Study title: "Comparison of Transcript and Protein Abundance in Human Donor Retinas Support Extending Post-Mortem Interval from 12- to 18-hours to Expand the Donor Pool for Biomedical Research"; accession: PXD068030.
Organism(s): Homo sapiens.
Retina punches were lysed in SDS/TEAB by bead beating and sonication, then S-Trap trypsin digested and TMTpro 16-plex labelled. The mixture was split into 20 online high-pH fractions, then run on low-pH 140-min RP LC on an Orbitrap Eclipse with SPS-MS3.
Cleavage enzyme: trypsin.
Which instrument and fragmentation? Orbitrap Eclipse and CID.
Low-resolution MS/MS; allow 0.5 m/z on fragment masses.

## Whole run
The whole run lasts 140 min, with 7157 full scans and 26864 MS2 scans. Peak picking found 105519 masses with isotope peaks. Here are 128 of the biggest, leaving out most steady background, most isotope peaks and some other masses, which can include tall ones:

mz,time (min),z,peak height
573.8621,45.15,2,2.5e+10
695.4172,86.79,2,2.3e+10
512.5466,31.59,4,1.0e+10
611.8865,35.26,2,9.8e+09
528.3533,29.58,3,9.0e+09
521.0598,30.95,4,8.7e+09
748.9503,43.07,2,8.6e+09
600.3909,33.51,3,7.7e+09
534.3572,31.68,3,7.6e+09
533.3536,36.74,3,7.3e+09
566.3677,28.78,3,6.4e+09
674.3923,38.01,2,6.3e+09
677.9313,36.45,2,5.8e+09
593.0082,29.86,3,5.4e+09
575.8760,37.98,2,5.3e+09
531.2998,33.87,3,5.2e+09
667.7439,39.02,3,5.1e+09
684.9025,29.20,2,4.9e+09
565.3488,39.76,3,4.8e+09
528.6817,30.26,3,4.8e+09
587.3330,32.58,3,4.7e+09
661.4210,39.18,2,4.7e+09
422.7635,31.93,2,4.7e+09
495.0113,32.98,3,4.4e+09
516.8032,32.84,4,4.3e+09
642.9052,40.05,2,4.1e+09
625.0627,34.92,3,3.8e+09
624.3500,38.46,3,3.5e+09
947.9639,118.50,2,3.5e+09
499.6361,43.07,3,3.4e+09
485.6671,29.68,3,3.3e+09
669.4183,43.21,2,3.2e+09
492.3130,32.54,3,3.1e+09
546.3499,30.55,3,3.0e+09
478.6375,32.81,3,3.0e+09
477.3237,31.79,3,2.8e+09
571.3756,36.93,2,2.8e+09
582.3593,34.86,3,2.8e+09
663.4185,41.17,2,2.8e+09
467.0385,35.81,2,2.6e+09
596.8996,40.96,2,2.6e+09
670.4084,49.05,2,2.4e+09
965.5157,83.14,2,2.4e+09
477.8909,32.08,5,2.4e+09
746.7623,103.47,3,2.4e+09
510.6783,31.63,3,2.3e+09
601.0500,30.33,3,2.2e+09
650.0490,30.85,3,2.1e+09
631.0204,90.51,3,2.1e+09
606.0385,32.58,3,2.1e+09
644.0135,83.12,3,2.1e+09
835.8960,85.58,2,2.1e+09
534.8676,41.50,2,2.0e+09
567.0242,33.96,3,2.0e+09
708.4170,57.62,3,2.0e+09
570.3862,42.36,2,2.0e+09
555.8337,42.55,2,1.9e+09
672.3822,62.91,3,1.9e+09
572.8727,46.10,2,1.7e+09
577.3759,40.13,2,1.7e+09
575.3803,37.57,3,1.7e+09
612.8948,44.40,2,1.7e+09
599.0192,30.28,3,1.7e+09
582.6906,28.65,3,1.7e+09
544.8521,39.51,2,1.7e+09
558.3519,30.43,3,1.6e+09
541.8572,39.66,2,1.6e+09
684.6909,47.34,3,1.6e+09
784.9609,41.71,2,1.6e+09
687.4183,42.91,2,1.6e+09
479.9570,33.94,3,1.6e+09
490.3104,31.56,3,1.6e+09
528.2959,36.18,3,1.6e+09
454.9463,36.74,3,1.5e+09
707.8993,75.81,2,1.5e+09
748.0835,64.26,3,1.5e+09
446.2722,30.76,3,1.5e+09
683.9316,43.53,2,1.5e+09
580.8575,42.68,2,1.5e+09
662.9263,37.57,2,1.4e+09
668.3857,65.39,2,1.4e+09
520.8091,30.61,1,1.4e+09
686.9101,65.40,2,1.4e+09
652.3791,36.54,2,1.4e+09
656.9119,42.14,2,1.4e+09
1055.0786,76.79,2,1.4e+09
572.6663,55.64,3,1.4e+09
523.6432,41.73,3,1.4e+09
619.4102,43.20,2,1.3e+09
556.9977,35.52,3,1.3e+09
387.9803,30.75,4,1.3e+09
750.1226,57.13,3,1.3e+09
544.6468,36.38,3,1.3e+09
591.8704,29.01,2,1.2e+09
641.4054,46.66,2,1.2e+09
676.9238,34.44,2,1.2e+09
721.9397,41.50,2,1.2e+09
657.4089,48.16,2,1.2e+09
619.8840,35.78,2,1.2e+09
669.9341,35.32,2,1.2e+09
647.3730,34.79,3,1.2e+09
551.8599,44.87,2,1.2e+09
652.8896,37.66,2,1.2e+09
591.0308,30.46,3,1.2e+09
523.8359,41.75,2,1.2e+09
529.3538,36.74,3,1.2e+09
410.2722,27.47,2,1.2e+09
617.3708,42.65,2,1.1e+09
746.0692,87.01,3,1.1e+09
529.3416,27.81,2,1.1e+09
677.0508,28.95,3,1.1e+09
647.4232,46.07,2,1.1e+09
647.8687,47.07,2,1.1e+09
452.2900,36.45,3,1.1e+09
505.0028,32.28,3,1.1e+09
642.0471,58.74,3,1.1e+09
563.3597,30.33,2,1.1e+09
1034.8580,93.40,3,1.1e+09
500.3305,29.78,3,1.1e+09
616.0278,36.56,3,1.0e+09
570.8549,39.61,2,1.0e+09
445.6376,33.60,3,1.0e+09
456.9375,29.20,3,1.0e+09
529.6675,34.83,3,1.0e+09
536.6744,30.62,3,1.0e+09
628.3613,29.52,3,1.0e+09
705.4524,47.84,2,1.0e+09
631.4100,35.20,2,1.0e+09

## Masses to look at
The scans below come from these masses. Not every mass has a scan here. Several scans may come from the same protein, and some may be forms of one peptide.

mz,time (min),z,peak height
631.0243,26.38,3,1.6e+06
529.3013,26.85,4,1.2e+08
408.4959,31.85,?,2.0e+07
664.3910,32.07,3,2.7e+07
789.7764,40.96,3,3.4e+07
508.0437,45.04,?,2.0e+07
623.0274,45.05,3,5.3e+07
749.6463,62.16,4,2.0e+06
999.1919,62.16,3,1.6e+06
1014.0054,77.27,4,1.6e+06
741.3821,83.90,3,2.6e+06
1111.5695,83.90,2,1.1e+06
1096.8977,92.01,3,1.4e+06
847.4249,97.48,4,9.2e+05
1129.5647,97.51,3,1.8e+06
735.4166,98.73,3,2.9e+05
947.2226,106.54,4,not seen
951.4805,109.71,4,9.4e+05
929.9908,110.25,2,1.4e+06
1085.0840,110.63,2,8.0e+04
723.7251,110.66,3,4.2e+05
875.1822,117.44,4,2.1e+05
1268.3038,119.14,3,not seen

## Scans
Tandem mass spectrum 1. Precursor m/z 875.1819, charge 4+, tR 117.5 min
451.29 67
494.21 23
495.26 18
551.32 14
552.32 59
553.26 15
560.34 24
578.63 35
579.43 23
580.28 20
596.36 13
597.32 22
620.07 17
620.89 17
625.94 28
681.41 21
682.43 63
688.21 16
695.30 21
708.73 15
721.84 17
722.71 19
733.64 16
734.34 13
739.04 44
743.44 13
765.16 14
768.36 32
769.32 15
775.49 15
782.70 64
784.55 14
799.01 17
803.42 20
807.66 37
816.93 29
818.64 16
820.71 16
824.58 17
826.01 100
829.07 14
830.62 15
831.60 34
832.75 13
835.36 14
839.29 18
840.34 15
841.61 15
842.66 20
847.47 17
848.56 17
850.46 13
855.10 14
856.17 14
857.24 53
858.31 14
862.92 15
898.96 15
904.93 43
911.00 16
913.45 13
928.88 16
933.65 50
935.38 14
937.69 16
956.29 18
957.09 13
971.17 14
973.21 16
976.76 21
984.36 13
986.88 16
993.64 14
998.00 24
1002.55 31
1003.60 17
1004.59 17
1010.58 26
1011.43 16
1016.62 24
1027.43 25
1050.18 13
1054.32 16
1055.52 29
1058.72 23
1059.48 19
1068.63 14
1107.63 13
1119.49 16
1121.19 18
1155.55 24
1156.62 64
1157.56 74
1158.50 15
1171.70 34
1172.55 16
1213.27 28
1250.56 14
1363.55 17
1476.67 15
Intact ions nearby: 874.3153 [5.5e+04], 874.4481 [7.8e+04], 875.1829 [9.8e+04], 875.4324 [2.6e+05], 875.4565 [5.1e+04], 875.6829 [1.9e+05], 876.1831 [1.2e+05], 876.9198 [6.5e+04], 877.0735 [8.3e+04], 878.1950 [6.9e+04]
Suggested sequence: (tmtpro)-LIDETQDMLLEM(ox)LEDMTTGTESETK(tmtpro)
Certainty: fairly high, 95%
From: E3 ubiquitin-protein ligase UBR4 (UBR4, Q5T4S7)
What each peak is:
| m/z | ion |
|---|---|
| 451.29 | y1 |
| 1156.62 | y8 |
| 682.43 | b9^2 |
| 552.32 | y2 |
| 933.65 | b13^2 |
| 739.04 | b10^2 |
| 1171.70 | b17^2 |
| 768.36 | y4 |
| 816.93 | y12^2 |
| 1055.52 | y7 |
| 998.00 | b14^2 |
| 681.41 | y3 |
| 1121.19 | b16^2 |
| 1119.49 | b7 |
| 775.49 | b4 |
| 769.32 | y4 M+1 |
| 1476.67 | b10 |
| 553.26 | y2 M+1 |
| 1250.56 | b8 or b19^2 |

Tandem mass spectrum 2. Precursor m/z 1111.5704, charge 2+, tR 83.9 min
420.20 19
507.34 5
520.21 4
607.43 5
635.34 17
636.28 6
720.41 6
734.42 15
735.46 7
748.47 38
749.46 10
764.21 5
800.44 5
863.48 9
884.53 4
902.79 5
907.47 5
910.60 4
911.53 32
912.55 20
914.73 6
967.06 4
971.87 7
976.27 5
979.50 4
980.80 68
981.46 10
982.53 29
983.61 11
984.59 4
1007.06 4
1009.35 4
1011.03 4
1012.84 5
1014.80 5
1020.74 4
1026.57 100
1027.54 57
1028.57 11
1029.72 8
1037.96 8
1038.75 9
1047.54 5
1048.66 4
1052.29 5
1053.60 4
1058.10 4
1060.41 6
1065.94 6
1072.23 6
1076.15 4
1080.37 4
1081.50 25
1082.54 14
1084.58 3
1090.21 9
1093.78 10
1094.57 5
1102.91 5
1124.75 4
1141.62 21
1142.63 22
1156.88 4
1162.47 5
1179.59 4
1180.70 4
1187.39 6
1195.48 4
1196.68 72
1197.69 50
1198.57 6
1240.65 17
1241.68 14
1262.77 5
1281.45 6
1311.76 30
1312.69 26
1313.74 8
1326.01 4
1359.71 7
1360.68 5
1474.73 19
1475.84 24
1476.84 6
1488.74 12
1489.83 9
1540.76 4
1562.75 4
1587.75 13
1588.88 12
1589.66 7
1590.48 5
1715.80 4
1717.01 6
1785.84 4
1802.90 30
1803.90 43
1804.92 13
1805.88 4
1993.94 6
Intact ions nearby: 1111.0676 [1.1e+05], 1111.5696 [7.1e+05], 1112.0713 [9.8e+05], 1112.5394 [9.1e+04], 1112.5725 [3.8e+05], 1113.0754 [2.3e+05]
Suggested sequence: (tmtpro)-DSQLYAVDYETLTRPF
Certainty: high, 99%
From: Small ribosomal subunit protein mS34 (MRPS34, P82930)
What each peak is:
| m/z | ion |
|---|---|
| 1026.57 | y8 |
| 1196.68 | b8 |
| 980.80 | b14^2 |
| 1027.54 | y8 M+1 |
| 1197.69 | b8 M+1 |
| 1803.90 | b13 |
| 748.47 | b4 |
| 911.53 | b5 |
| 1311.76 | y11 |
| 1802.90 | y15 |
| 982.53 | b6 |
| 1312.69 | y11 M+1 |
| 1081.50 | b7 |
| 1141.62 | y9 |
| 912.55 | b5 M+1 |
| 1474.73 | y12 |
| 420.20 | b1 |
| 1240.65 | y10 |
| 635.34 | b3 |
| 734.42 | y6 |
| 1241.68 | y10 M+1 |
| 1082.54 | b7 M+1 |
| 1587.75 | y13 |
| 1804.92 | b13 M+1 |
| 1588.88 | y13 M+1 |
| 1488.74 | b10 |
| 983.61 | b6 M+1 |
| 749.46 | b4 M+1 |
| 1489.83 | b10 M+1 |
| 863.48 | y7 |
| 735.46 | y6 M+1 |
| 1359.71 | b9 |
| 720.41 | a4 |
| 636.28 | b3 M+1 |
| 607.43 | a3 |
| 1360.68 | b9 M+1 |
| 507.34 | b2 |
| 1053.60 | a7 |
| 520.21 | y4 |
| 1715.80 | y14 |
| 1179.59 | b8-NH3 |

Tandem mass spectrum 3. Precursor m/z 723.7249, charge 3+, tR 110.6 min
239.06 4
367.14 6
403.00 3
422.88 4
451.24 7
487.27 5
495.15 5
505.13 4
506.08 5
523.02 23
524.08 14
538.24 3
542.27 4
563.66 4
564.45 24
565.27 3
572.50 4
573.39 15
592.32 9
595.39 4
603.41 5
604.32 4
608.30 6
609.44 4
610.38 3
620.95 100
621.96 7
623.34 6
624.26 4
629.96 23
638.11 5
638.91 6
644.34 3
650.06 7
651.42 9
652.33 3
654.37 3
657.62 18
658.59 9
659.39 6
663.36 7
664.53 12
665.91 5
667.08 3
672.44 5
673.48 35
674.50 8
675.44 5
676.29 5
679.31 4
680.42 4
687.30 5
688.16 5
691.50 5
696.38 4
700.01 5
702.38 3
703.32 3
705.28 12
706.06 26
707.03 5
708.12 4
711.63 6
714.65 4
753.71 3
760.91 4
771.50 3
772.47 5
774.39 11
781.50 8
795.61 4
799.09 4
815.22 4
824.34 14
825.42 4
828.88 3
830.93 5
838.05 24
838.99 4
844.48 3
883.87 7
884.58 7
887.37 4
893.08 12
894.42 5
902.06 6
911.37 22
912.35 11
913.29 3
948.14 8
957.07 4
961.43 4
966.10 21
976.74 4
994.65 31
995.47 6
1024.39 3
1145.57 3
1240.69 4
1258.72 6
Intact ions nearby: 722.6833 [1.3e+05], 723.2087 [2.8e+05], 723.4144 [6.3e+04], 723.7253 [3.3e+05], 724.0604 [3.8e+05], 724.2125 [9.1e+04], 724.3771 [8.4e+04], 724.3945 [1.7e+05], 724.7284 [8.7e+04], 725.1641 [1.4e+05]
Suggested sequence: (tmtpro)-LLALEEATLSTDLQQGY
Certainty: fairly high, 90%
From: E3 ubiquitin-protein ligase UBR4 (UBR4, Q5T4S7)
What each peak is:
| m/z | ion |
|---|---|
| 620.95 | b9-H2O^2 |
| 673.48 | b10^2 |
| 994.65 | b16^2 |
| 838.05 | b13^2 |
| 564.45 | b8-H2O^2 |
| 523.02 | b7^2 |
| 629.96 | b9^2 |
| 911.37 | y8 |
| 966.10 | b15^2 |
| 573.39 | b8^2 |
| 824.34 | y7 |
| 705.28 | y6-H2O |
| 664.53 | b10-H2O^2 |
| 893.08 | b14-H2O^2 |
| 912.35 | y8 M+1 |
| 781.50 | b12^2 |
| 367.14 | y3 |
| 1258.72 | b9 |
| 608.30 | y5 |
| 495.15 | y4 |
| 825.42 | y7 M+1 |
| 239.06 | y2 |
| 844.48 | b5 |
| 1024.39 | y9 |
| 1145.57 | b8 |

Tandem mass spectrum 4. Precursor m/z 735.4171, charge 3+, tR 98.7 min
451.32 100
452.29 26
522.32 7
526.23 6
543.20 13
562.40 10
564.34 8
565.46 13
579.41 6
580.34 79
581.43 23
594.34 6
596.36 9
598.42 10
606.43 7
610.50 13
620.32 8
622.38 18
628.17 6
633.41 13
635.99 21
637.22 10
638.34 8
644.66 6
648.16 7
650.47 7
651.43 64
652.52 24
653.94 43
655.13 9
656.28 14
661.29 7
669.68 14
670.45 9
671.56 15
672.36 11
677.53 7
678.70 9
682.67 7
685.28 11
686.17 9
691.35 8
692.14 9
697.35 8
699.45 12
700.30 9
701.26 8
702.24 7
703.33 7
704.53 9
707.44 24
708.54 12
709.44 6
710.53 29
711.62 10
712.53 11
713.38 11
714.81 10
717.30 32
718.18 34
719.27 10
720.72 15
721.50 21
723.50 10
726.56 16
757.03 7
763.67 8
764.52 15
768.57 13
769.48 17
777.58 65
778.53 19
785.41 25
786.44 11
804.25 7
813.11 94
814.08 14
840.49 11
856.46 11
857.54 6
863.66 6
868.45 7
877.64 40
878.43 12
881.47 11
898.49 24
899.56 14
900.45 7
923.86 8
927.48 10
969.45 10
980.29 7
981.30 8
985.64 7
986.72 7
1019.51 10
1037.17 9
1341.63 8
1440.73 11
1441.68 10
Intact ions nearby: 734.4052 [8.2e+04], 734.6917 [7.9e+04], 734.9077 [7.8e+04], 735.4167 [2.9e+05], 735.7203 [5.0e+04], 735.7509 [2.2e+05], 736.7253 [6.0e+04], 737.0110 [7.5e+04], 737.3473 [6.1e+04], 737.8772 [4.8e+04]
Suggested sequence: LELSDNIISGGLEVLAEK(tmtpro)
Certainty: high, 99%
From: Acidic leucine-rich nuclear phosphoprotein 32 family member E (ANP32E, Q9BTT0)
What each peak is:
| m/z | ion |
|---|---|
| 451.32 | y1 |
| 813.11 | b16^2 |
| 580.34 | y2 |
| 777.58 | b15^2 |
| 651.43 | y3 |
| 653.94 | y10^2 |
| 877.64 | b17^2 |
| 710.53 | y11^2 |
| 452.29 | y1 M+1 |
| 785.41 | b7 |
| 898.49 | b8 |
| 652.52 | y3 M+1 |
| 581.43 | y2 M+1 |
| 764.52 | y4 |
| 671.56 | b13^2 |
| 899.56 | b8 M+1 |
| 633.41 | y3-H2O |
| 610.50 | y9^2 |
| 1440.73 | b14 |
| 881.47 | y14^2 or b8-NH3 |
| 786.44 | b7 M+1 |
| 1441.68 | b14 M+1 |
| 562.40 | y2-H2O |
| 1341.63 | b13 |
| 985.64 | b9 |
| 868.45 | b17-H2O^2 |
| 863.66 | y5 |

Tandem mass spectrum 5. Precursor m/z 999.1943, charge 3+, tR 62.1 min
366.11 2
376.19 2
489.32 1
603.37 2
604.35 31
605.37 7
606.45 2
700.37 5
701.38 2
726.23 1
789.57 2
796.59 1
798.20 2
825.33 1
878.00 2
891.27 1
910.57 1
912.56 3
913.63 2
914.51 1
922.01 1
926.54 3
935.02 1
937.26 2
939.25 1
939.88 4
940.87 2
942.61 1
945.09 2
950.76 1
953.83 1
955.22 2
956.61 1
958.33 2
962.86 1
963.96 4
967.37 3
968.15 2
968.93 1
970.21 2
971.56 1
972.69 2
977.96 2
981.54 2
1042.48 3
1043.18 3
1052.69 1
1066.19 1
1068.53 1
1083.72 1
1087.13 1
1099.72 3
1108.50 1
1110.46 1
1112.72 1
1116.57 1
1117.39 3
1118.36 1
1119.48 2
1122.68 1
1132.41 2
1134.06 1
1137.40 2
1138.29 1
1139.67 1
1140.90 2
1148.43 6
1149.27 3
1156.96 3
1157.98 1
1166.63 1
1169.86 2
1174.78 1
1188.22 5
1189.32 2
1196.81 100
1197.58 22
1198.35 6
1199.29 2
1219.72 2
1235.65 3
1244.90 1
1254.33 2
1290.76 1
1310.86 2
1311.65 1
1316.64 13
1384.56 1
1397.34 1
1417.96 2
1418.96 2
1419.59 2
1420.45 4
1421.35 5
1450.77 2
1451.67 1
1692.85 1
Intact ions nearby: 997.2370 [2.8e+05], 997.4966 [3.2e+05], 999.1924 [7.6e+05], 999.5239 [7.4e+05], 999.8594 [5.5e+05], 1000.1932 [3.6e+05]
Suggested sequence: (tmtpro)-ALDPPNPNC(cam)YVC(cam)ASK(tmtpro)PEVTVR
Certainty: high, 99%
From: SUMO-activating enzyme subunit 2 (UBA2, Q9UBT2)
What each peak is:
| m/z | ion |
|---|---|
| 1196.81 | y18^2 |
| 604.35 | b3 |
| 605.37 | b3 M+1 |
| 700.37 | y6 |
| 1099.72 | y16^2 |
| 912.56 | b6 |
| 1042.48 | y15^2 |
| 1450.77 | y10 |
| 981.54 | a7 |
| 603.37 | y5 |
| 913.63 | b6 M+1 |
| 1451.67 | y10 M+1 |

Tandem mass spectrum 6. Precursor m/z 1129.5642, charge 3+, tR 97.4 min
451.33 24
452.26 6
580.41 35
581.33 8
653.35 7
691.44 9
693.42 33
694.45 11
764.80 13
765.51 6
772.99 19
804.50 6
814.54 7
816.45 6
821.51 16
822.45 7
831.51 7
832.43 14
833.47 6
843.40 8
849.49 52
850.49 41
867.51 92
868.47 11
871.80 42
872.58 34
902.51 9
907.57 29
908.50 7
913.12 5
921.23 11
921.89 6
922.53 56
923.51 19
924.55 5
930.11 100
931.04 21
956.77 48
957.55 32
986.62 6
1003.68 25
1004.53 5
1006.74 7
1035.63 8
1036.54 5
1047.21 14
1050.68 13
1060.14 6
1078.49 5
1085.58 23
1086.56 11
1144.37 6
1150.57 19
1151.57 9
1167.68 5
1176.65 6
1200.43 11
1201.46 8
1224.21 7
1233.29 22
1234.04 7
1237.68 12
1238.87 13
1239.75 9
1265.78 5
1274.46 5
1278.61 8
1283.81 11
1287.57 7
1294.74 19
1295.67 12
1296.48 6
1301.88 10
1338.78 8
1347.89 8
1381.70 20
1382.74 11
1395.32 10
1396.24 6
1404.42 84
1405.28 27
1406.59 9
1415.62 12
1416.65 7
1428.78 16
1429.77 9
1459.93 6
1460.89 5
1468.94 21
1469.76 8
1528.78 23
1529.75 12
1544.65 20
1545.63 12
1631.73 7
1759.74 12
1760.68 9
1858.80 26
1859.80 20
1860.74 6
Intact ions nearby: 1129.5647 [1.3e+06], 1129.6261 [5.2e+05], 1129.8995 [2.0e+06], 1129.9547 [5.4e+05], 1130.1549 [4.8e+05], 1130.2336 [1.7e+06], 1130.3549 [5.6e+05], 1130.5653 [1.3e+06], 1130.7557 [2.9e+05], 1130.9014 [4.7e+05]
Suggested sequence: (tmtpro)-FEDFLEDSQESQVFSGSDITQLEK(tmtpro)
Certainty: high, 99%
From: Dystonin (DST, Q03001)
What each peak is:
| m/z | ion |
|---|---|
| 930.11 | b13^2 |
| 1404.42 | b22^2 |
| 922.53 | y5 |
| 580.41 | y2 |
| 693.42 | y3 |
| 1858.80 | b13 |
| 1003.68 | b14^2 |
| 451.33 | y1 |
| 1528.78 | y11 |
| 1085.58 | b6 |
| 1233.29 | b19^2 |
| 1468.94 | b23^2 |
| 1859.80 | b13 M+1 |
| 1381.70 | y10 |
| 1544.65 | b10 |
| 1294.74 | y9 |
| 772.99 | b10^2 |
| 1150.57 | y7 |
| 923.51 | y5 M+1 |
| 821.51 | y4 |
| 1047.21 | b15^2 |
| 1050.68 | y16^2 |
| 764.80 | y11^2 |
| 1529.75 | y11 M+1 |
| 1759.74 | b12 |
| 1295.67 | y9 M+1 |
| 1545.63 | b10 M+1 |
| 1237.68 | y8 |
| 1415.62 | b9 |
| 1200.43 | b7 |
| 1382.74 | y10 M+1 |
| 1283.81 | b20^2 |
| 694.45 | y3 M+1 |
| 1086.56 | b6 M+1 |
| 1395.32 | b22-H2O^2 or y22-NH3^2 |
| 1760.68 | b12 M+1 |
| 691.44 | y10^2 |
| 1201.46 | b7 M+1 |
| 843.40 | b4 |
| 1338.78 | b21-H2O^2 |
| 1035.63 | y6 |
| 814.54 | y12^2 |
| 822.45 | y4 M+1 |
| 1631.73 | b11 |
| 1416.65 | b9 M+1 |
| 1224.21 | b19-H2O^2 |
| 1287.57 | b8 |
| 804.50 | y4-NH3 |
| 986.62 | y15^2 |
| 921.89 | y14^2 |
| 1176.65 | b18^2 |
| 1167.68 | b18-H2O^2 |
| 913.12 | y14-H2O^2 |
| 1036.54 | y6 M+1 |

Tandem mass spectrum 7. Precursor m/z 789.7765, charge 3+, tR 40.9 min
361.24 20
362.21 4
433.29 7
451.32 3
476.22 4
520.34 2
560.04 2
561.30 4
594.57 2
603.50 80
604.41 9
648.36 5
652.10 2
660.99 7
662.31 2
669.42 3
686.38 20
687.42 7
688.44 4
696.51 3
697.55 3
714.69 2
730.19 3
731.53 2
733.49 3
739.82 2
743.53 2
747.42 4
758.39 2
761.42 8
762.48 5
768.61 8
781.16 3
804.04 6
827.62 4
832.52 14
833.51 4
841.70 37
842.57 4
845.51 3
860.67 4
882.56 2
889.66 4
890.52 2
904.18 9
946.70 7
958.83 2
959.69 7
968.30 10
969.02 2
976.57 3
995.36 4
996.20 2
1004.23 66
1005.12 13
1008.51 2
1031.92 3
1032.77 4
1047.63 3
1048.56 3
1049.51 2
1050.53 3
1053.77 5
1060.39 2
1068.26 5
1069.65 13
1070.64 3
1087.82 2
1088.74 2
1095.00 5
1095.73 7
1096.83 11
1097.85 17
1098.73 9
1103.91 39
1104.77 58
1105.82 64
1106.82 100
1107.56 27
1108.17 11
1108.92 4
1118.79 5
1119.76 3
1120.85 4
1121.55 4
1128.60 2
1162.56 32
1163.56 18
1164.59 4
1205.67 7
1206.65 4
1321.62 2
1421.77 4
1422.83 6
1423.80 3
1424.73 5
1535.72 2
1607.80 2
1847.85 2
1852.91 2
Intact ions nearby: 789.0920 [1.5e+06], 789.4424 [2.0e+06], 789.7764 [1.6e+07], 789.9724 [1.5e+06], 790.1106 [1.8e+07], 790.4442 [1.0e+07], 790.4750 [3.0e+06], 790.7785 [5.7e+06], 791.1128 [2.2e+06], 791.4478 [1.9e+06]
Suggested sequence: (tmtpro)-QQSIAGSADSK(tmtpro)PIDVSR
Certainty: high, 99%
From: Aminoacyl tRNA synthase complex-interacting multifunctional protein 1 (AIMP1, Q12904)
What each peak is:
| m/z | ion |
|---|---|
| 603.50 | y8^2 |
| 1004.23 | b14^2 |
| 841.70 | b11^2 |
| 1162.56 | b9 |
| 686.38 | y6 |
| 361.24 | y3 |
| 1163.56 | b9 M+1 |
| 832.52 | b5 |
| 1096.83 | b16^2 |
| 968.30 | y16^2 |
| 904.18 | y15^2 |
| 768.61 | y12^2 |
| 761.42 | b4 |
| 1205.67 | y8 |
| 946.70 | b13^2 |
| 433.29 | b1 |
| 660.99 | y9^2 |
| 804.04 | y13^2 |
| 1053.77 | b15^2 |
| 648.36 | b3 |
| 762.48 | b4 M+1 |
| 1118.79 | y7 |
| 1206.65 | y8 M+1 |
| 561.30 | b2 |
| 860.67 | y14^2 |
| 833.51 | b5 M+1 |
| 362.21 | y3 M+1 |
| 476.22 | y4 |
| 1119.76 | y7 M+1 |
| 733.49 | a4 |
| 1047.63 | b8 |
| 976.57 | b7 |
| 696.51 | y10^2 |
| 669.42 | y6-NH3 |
| 743.53 | b4-H2O |
| 739.82 | y11^2 |

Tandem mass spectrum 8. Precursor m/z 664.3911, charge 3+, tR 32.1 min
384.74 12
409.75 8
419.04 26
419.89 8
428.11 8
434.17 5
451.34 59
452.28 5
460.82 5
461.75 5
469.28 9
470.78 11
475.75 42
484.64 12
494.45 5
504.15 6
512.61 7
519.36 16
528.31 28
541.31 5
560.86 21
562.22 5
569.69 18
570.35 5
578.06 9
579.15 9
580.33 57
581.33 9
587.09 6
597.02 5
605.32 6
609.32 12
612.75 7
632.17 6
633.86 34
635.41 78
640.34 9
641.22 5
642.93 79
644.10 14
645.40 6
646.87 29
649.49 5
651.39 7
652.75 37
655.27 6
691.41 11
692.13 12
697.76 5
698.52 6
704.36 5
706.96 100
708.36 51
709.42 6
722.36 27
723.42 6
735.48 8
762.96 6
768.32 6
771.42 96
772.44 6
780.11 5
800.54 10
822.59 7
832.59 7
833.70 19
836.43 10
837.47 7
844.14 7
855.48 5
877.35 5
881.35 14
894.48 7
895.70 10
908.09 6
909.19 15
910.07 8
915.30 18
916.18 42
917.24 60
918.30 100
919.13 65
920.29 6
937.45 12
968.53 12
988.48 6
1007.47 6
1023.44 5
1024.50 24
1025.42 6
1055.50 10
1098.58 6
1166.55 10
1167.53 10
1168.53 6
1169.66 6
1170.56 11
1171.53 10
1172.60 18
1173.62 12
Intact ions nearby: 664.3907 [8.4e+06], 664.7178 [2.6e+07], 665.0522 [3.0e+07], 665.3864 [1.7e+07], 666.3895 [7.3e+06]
Suggested sequence: (tmtpro)-SGGTDK(tmtpro)DISAK(tmtpro)
Certainty: low, 60%
Competing matches: another sequence or form (low, 40%)
From: Dystonin (DST, Q03001), if the peptide is right
What each peak is:
| m/z | ion |
|---|---|
| 771.42 | b10^2 |
| 635.41 | y6^2 or b7^2 |
| 451.34 | y1 |
| 722.36 | b5 or y4 |
| 609.32 | y3 |
| 692.13 | b8^2 |
| 800.54 | y10^2 |
| 578.06 | b6^2 |
| 735.48 | b9^2 |
| 452.28 | y1 M+1 |

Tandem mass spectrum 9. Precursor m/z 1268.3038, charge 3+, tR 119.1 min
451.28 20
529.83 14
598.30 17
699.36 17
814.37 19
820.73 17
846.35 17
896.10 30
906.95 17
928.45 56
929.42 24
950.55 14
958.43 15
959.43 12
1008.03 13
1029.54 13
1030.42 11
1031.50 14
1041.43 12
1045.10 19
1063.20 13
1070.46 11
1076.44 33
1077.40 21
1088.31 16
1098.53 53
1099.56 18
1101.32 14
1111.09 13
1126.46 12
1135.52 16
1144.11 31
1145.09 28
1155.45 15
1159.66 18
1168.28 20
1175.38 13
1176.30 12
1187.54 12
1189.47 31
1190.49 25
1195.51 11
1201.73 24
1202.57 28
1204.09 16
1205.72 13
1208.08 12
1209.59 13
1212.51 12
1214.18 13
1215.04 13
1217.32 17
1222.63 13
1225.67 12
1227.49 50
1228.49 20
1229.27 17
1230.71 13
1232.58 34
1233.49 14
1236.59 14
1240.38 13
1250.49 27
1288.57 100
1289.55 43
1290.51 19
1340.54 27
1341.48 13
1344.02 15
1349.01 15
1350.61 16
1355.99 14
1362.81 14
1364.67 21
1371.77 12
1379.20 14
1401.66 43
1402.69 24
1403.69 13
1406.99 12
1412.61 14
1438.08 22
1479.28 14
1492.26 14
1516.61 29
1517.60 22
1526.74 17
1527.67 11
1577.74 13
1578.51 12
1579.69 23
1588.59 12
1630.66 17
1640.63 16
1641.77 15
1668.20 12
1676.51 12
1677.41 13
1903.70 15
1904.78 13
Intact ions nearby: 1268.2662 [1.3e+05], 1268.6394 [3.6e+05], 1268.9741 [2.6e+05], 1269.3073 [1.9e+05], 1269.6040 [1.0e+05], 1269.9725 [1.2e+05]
Suggested sequence: (tmtpro)-SPEEVTELVLDNC(cam)LC(cam)VNGEIEGLNDTFK(tmtpro)
Certainty: high, 99%
From: Acidic leucine-rich nuclear phosphoprotein 32 family member E (ANP32E, Q9BTT0)
What each peak is:
| m/z | ion |
|---|---|
| 1288.57 | b9 or b20^2 |
| 928.45 | y5 |
| 1098.53 | y7 |
| 1227.49 | y8 |
| 1401.66 | b10 |
| 1232.58 | b19^2 |
| 1076.44 | b7 |
| 1189.47 | b8 |
| 1144.11 | y17^2 |
| 1516.61 | b11 |
| 1340.54 | y9 |
| 1190.49 | b8 M+1 |
| 1402.69 | b10 M+1 |
| 1201.73 | y18^2 |
| 1438.08 | b23^2 |
| 1517.60 | b11 M+1 |
| 1077.40 | b7 M+1 |
| 451.28 | y1 |
| 1228.49 | y8 M+1 |
| 814.37 | y4 |
| 1099.56 | y7 M+1 |
| 699.36 | y3 |
| 598.30 | y2 |
| 1526.74 | y11 |
| 1630.66 | b12 |
| 846.35 | b5 |
| 1640.63 | y12 |
| 1641.77 | y12 M+1 |
| 1344.02 | b21-H2O^2 |
| 950.55 | y14^2 |
| 1479.28 | y23^2 |
| 1341.48 | y9 M+1 |
| 1041.43 | y6 |
| 1527.67 | y11 M+1 |

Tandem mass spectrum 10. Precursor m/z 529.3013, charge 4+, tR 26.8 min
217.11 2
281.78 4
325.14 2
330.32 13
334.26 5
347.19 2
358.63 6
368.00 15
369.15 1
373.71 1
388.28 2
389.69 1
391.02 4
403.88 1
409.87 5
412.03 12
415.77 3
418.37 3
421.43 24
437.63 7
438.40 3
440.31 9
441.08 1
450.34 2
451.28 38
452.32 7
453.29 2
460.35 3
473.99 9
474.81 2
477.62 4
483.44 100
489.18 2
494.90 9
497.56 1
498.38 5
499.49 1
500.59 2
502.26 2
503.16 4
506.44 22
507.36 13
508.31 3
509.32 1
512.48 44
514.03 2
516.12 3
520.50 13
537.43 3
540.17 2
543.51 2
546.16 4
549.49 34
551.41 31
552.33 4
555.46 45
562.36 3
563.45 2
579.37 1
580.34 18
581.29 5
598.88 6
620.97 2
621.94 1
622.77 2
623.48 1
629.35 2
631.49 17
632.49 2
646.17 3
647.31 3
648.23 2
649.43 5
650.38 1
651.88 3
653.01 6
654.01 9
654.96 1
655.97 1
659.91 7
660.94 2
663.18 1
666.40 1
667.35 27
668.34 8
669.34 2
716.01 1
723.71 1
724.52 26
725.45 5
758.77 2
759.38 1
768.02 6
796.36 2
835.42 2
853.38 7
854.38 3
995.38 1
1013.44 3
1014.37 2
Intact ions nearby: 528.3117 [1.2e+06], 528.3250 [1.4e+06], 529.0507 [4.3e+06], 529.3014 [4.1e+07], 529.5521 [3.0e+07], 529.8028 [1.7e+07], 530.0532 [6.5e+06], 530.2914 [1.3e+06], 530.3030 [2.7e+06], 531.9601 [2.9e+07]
Suggested sequence: (tmtpro)-K(tmtpro)HNLC(cam)GESEK(tmtpro)
Certainty: high, 99%
From: Glutathione S-transferase Mu 2 (GSTM2, P28161)
What each peak is:
| m/z | ion |
|---|---|
| 483.44 | b7^3 |
| 555.46 | b9^3 |
| 512.48 | b8^3 |
| 451.28 | y1 |
| 551.41 | b4^2 |
| 667.35 | y3 |
| 724.52 | b7^2 |
| 421.43 | b5^3 |
| 580.34 | y2 |
| 631.49 | b5^2 |
| 494.90 | b3^2 |
| 440.31 | b6^3 |
| 668.34 | y3 M+1 |
| 452.32 | y1 M+1 |
| 659.91 | b6^2 |
| 853.38 | y5 |
| 768.02 | b8^2 |
| 649.43 | y3-H2O |
| 581.29 | y2 M+1 |
| 1013.44 | y6 |
| 562.36 | y2-H2O |
| 854.38 | y5 M+1 |
| 796.36 | y4 |
| 620.97 | y8^2 |
| 1014.37 | y6 M+1 |
| 650.38 | y3-H2O M+1 |

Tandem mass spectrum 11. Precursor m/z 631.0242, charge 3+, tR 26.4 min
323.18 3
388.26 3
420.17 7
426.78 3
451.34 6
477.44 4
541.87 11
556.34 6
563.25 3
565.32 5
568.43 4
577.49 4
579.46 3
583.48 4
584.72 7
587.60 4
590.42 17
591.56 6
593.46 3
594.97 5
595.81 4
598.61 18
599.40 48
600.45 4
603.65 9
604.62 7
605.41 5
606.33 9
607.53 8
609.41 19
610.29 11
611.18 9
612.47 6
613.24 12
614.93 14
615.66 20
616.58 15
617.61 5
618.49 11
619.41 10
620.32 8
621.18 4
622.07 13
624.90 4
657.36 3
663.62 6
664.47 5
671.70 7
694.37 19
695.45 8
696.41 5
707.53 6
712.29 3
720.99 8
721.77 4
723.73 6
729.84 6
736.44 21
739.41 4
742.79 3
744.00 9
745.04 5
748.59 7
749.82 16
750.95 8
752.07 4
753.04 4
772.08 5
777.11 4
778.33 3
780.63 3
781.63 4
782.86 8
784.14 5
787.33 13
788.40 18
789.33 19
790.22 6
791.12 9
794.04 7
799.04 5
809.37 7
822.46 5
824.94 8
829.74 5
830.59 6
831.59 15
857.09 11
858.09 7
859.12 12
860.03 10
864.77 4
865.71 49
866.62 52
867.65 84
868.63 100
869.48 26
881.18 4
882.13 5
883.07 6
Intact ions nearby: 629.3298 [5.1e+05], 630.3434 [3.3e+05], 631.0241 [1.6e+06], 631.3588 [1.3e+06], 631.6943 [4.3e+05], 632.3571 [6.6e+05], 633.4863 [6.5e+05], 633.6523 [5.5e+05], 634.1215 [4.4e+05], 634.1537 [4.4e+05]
Suggested sequence: (tmtpro)-DK(tmtpro)TEDENK(tmtpro)
Certainty: fairly high, 90%
From: Torsin-1A-interacting protein 2 (TOR1AIP2, Q8NFQ8)
What each peak is:
| m/z | ion |
|---|---|
| 599.40 | b5^2 |
| 736.44 | y7^2 |
| 694.37 | y3 |
| 541.87 | b4^2 |
| 695.45 | y3 M+1 |
| 809.37 | y4 |
| 420.17 | b1 |
| 451.34 | y1 |
| 565.32 | y2 |

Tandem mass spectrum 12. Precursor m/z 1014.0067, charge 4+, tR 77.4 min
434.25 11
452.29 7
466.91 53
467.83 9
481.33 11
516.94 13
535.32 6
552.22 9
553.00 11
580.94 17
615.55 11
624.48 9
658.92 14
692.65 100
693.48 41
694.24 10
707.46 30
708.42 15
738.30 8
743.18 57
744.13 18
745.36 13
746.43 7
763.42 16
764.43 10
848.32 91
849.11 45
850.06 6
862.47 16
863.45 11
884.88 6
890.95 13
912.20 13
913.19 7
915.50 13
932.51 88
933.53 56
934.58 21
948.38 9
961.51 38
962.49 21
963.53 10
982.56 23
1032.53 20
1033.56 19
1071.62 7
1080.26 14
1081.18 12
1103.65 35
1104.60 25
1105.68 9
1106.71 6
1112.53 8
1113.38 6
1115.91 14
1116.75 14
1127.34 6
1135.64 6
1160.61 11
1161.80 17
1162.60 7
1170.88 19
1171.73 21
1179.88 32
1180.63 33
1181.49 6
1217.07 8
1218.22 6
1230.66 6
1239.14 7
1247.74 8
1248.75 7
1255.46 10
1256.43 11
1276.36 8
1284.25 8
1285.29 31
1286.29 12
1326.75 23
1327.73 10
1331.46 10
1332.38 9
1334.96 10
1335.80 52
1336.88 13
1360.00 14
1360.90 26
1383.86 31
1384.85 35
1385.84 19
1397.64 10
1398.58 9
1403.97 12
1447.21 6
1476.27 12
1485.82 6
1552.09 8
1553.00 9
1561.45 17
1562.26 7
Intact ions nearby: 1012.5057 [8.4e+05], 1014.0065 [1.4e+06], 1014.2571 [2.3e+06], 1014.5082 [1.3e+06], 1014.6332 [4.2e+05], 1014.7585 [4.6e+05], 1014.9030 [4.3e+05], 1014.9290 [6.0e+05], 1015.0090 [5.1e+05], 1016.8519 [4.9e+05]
Suggested sequence: (tmtpro)-GSYSYVAAGSSGNDYDLM(ox)AQPITPGPSIPGAPQPIPR at M+1
Certainty: very low, 35%
Competing matches: (tmtpro)-GSYSYVAAGSSGN(deam)DYDLM(ox)AQPITPGPSIPGAPQPIPR (very low, 30%); (tmtpro)-GSYSYVAAGSSGNDYDLM(ox)AQPITPGPSIPGAPQ(deam)PIPR (very low, 10%); (tmtpro)-GSYSYVAAGSSGNDYDLM(ox)AQ(deam)PITPGPSIPGAPQPIPR (very low, 5%); another sequence or form (very low, 20%)
From: Lysine-specific histone demethylase 1A (KDM1A, O60341), if the peptide is right
What each peak is (first sequence):
| m/z | ion |
|---|---|
| 692.65 | y14^2 |
| 932.51 | y9 |
| 743.18 | y15^2 |
| 933.53 | y9 M+1 |
| 466.91 | y9^2 |
| 961.51 | b6 |
| 1103.65 | b8 |
| 1179.88 | b20^2 |
| 1383.86 | y14 or b24^2 |
| 707.46 | y6 |
| 1104.60 | b8 M+1 |
| 962.49 | b6 M+1 |
| 1032.53 | b7 |
| 862.47 | b5 |
| 708.42 | y6 M+1 |
| 1080.26 | b18^2 |
| 1360.00 | y26^2 |
| 912.20 | y18^2 |
| 915.50 | y9-NH3 |
| 1160.61 | b9 |
| 863.45 | b5 M+1 |
| 1331.46 | y25^2 |
| 1247.74 | b10 |
| 1248.75 | b10 M+1 |
| 1230.66 | b10-NH3 |
| 1447.21 | y28^2 |

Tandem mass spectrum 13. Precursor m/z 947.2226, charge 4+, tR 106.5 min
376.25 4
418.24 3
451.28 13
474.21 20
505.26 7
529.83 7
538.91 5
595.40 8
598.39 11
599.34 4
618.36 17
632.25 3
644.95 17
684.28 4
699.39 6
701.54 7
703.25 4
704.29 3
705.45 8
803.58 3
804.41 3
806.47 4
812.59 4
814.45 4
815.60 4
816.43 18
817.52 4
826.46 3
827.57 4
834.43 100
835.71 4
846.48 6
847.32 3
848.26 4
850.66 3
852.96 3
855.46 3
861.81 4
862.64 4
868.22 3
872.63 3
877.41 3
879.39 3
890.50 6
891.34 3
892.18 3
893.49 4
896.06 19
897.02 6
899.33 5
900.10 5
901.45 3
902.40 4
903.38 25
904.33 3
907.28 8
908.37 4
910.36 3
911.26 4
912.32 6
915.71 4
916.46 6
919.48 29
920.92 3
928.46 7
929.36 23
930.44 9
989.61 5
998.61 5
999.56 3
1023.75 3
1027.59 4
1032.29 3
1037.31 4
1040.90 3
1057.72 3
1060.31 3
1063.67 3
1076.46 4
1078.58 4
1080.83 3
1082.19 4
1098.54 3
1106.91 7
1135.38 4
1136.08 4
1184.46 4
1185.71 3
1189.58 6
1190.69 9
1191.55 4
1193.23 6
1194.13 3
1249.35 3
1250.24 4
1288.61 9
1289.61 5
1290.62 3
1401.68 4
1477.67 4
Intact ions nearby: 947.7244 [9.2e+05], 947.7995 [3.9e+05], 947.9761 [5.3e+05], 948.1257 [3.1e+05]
Relative to scan 9, the neutral mass is about 17.03 Da lighter. Recurring here: scan 9's b8, b10, y1, y2, y3, y4, y5 and y7.
Suggested sequence: (tmtpro)-SPEEVTELVLDNC(cam)LC(cam)VN(-nh3)GEIEGLNDTFK(tmtpro)
Certainty: low, 60%
Competing matches: (tmtpro)-SPEEVTELVLDNC(cam)LC(cam)VNGEIEGLN(-nh3)DTFK(tmtpro) (very low, 5%); another sequence or form (very low, 35%)
From: Acidic leucine-rich nuclear phosphoprotein 32 family member E (ANP32E, Q9BTT0), if the peptide is right
What each peak is (first sequence):
| m/z | ion |
|---|---|
| 919.48 | a6 |
| 474.21 | b6^2 |
| 896.06 | b13^2 |
| 644.95 | b9^2 |
| 618.36 | b3 |
| 451.28 | y1 |
| 598.39 | y2 |
| 1288.61 | b9 |
| 595.40 | b8^2 |
| 928.46 | y5 |
| 846.48 | b5 |
| 699.39 | y3 |
| 1189.58 | b8 |
| 1289.61 | b9 M+1 |
| 998.61 | y15^2 |
| 1401.68 | b10 |
| 1076.46 | b7 |
| 599.34 | y2 M+1 |
| 814.45 | y4 |
| 1078.58 | y16^2 |
| 847.32 | b5 M+1 |
| 1098.54 | y7 |

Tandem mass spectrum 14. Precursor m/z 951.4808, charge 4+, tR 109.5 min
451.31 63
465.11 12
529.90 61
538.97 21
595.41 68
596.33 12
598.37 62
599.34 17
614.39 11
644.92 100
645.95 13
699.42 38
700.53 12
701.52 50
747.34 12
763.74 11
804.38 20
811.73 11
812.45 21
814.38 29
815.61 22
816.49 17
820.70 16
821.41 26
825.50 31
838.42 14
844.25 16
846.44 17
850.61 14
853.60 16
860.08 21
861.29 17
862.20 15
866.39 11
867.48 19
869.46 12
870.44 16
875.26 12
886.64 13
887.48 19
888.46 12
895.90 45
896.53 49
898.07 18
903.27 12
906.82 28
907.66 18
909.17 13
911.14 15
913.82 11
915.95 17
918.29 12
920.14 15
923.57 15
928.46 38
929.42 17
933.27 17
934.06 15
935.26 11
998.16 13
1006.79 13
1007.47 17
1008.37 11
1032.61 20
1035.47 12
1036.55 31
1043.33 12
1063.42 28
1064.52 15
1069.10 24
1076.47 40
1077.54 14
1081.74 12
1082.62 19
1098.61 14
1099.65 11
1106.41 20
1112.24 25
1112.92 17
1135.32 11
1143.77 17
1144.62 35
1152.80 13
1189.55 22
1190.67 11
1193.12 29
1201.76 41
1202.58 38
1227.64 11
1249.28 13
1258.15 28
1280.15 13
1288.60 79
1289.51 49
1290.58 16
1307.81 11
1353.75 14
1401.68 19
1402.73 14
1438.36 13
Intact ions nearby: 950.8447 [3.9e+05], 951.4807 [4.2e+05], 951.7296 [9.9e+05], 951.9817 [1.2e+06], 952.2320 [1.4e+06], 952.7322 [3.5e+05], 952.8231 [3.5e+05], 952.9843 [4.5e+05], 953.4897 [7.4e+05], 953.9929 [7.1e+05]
Same neutral mass as scan 9, in a different charge state, but 10 min earlier. Shared peaks include scan 9's y1, y2, y3, y4, y5, y7, y8 and y18^2.
Suggested sequence: (tmtpro)-SPEEVTELVLDNC(cam)LC(cam)VNGEIEGLNDTFK(tmtpro)
Certainty: high, 99%
From: Acidic leucine-rich nuclear phosphoprotein 32 family member E (ANP32E, Q9BTT0)
What each peak is:
| m/z | ion |
|---|---|
| 644.92 | b9^2 |
| 1288.60 | b20^2 or b9 |
| 595.41 | b8^2 |
| 451.31 | y1 |
| 598.37 | y2 |
| 701.52 | b10^2 |
| 1201.76 | y18^2 |
| 1076.47 | b7 |
| 699.42 | y3 |
| 928.46 | y5 |
| 814.38 | y4 |
| 1258.15 | y19^2 |
| 1189.55 | b8 |
| 1032.61 | b15^2 |
| 1401.68 | b10 |
| 846.44 | b5 |
| 599.34 | y2 M+1 |
| 1402.73 | b10 M+1 |
| 1098.61 | y7 |
| 1077.54 | b7 M+1 |
| 1438.36 | b23^2 |
| 700.53 | y3 M+1 |
| 747.34 | b4 |
| 1307.81 | y20^2 |
| 1190.67 | b8 M+1 |
| 1227.64 | y8 |
| 1099.65 | y7 M+1 |

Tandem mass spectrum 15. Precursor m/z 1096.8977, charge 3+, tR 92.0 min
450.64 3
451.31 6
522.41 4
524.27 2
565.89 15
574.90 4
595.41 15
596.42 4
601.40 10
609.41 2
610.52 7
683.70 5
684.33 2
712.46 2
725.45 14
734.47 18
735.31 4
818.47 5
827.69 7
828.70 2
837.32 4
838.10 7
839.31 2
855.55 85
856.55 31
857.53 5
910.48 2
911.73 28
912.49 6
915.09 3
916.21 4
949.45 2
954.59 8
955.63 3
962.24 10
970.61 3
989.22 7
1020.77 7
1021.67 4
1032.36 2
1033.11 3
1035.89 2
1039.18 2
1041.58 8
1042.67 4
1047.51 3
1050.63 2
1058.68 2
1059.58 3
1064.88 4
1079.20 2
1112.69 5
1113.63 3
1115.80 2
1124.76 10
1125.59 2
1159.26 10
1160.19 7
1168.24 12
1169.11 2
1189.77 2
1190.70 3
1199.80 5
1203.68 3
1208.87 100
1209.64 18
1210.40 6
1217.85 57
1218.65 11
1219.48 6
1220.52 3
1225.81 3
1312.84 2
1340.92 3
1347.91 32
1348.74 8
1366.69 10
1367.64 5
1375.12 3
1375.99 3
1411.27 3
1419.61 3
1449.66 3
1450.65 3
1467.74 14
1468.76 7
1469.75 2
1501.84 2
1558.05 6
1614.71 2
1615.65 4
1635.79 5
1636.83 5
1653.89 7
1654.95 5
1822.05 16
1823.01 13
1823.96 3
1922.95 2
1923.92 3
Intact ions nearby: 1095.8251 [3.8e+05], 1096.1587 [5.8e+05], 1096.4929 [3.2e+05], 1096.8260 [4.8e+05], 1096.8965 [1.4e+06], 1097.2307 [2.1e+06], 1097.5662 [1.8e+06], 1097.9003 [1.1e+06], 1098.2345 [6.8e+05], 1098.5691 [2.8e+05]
Suggested sequence: (tmtpro)-HEEEAFTAFTPAPEDSLASVPYPPLLR
Certainty: high, 99%
From: Small ribosomal subunit protein mS34 (MRPS34, P82930)
What each peak is:
| m/z | ion |
|---|---|
| 1208.87 | b20-H2O^2 |
| 855.55 | y7 |
| 1217.85 | b20^2 |
| 1347.91 | b22^2 |
| 856.55 | y7 M+1 |
| 911.73 | y17^2 |
| 734.47 | b10^2 |
| 1822.05 | y17 |
| 595.41 | y5 |
| 565.89 | b7-H2O^2 |
| 1467.74 | b10 |
| 725.45 | b10-H2O^2 |
| 1823.01 | y17 M+1 |
| 1168.24 | b19^2 |
| 1124.76 | b18^2 |
| 962.24 | y18^2 |
| 1159.26 | b19-H2O^2 |
| 1366.69 | b9 |
| 601.40 | b8-H2O^2 |
| 954.59 | y8 |
| 1041.58 | y9 |
| 827.69 | y15^2 |
| 1468.76 | b10 M+1 |
| 1653.89 | y15 |
| 1635.79 | b12 |
| 1367.64 | b9 M+1 |
| 1112.69 | y10 |
| 1654.95 | y15 M+1 |
| 1636.83 | b12 M+1 |
| 596.42 | y5 M+1 |
| 1042.67 | y9 M+1 |
| 1047.51 | b6 |
| 955.63 | y8 M+1 |
| 1225.81 | y11 |
| 1923.92 | y18 M+1 |
| 1113.63 | y10 M+1 |
| 1922.95 | y18 |
| 524.27 | b6^2 |
| 1312.84 | y12 |

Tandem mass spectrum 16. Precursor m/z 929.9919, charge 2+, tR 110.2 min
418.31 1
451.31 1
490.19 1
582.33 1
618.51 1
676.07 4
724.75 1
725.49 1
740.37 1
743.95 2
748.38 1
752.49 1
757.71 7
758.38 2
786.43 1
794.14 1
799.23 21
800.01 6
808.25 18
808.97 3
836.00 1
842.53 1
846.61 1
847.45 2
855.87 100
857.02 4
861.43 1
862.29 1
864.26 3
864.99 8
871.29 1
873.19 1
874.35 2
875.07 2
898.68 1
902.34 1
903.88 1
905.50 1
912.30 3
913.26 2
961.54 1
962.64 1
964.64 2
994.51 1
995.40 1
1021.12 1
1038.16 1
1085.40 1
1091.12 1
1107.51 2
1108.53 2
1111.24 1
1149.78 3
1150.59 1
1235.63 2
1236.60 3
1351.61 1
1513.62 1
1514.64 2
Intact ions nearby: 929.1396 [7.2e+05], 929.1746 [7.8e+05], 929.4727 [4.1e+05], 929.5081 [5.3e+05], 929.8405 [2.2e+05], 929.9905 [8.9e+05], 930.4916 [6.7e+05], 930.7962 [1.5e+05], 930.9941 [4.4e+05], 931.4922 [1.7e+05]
Suggested sequence: (tmtpro)-LQADDFLQDYTLL
Certainty: fairly high, 90%
From: SUMO-activating enzyme subunit 2 (UBA2, Q9UBT2)
What each peak is: no assignments

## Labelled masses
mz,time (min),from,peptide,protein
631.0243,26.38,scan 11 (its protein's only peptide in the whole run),(tmtpro)-DK(tmtpro)TEDENK(tmtpro),TOR1AIP2 (rests on one peptide)
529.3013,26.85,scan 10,(tmtpro)-K(tmtpro)HNLC(cam)GESEK(tmtpro),GSTM2
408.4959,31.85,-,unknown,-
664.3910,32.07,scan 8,(tmtpro)-SGGTDK(tmtpro)DISAK(tmtpro) (uncertain),"DST, if the peptide is right"
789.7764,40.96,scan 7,(tmtpro)-QQSIAGSADSK(tmtpro)PIDVSR,AIMP1
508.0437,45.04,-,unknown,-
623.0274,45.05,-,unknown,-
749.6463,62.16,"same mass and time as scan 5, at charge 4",(tmtpro)-ALDPPNPNC(cam)YVC(cam)ASK(tmtpro)PEVTVR,UBA2
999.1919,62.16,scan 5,(tmtpro)-ALDPPNPNC(cam)YVC(cam)ASK(tmtpro)PEVTVR,UBA2
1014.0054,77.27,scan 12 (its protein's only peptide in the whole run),(tmtpro)-GSYSYVAAGSSGNDYDLM(ox)AQPITPGPSIPGAPQPIPR at M+1 (only a guess),"KDM1A, if the peptide is right (rests on one peptide)"
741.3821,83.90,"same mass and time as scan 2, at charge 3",(tmtpro)-DSQLYAVDYETLTRPF,MRPS34
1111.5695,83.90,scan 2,(tmtpro)-DSQLYAVDYETLTRPF,MRPS34
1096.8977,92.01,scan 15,(tmtpro)-HEEEAFTAFTPAPEDSLASVPYPPLLR,MRPS34
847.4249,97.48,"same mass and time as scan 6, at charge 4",(tmtpro)-FEDFLEDSQESQVFSGSDITQLEK(tmtpro),DST
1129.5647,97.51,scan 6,(tmtpro)-FEDFLEDSQESQVFSGSDITQLEK(tmtpro),DST
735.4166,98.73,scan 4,LELSDNIISGGLEVLAEK(tmtpro),ANP32E
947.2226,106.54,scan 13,(tmtpro)-SPEEVTELVLDNC(cam)LC(cam)VN(-nh3)GEIEGLNDTFK(tmtpro) (uncertain),"ANP32E, if the peptide is right"
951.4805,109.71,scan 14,(tmtpro)-SPEEVTELVLDNC(cam)LC(cam)VNGEIEGLNDTFK(tmtpro),ANP32E
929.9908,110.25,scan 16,(tmtpro)-LQADDFLQDYTLL,UBA2
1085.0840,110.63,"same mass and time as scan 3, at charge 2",(tmtpro)-LLALEEATLSTDLQQGY,UBR4
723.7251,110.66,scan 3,(tmtpro)-LLALEEATLSTDLQQGY,UBR4
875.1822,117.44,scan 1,(tmtpro)-LIDETQDMLLEM(ox)LEDMTTGTESETK(tmtpro),UBR4
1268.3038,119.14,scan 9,(tmtpro)-SPEEVTELVLDNC(cam)LC(cam)VNGEIEGLNDTFK(tmtpro),ANP32E

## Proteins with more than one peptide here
- Scans 1 and 3: 2 peptides of E3 ubiquitin-protein ligase UBR4 (UBR4, Q5T4S7). These scans cover residues 4220-4236 and 4283-4307 of its 5183 residues.
- Scans 2 and 15: 2 peptides of Small ribosomal subunit protein mS34 (MRPS34, P82930). These scans cover residues 30-45 and 145-171 of its 218 residues.
- Scans 4, 9 and 14: 2 peptides of Acidic leucine-rich nuclear phosphoprotein 32 family member E (ANP32E, Q9BTT0). These scans cover residues 15-42 and 69-86 of its 268 residues. Scan 13 may belong here too.
- Scans 5 and 16: 2 peptides of SUMO-activating enzyme subunit 2 (UBA2, Q9UBT2). These scans cover residues 433-453 and 517-529 of its 640 residues.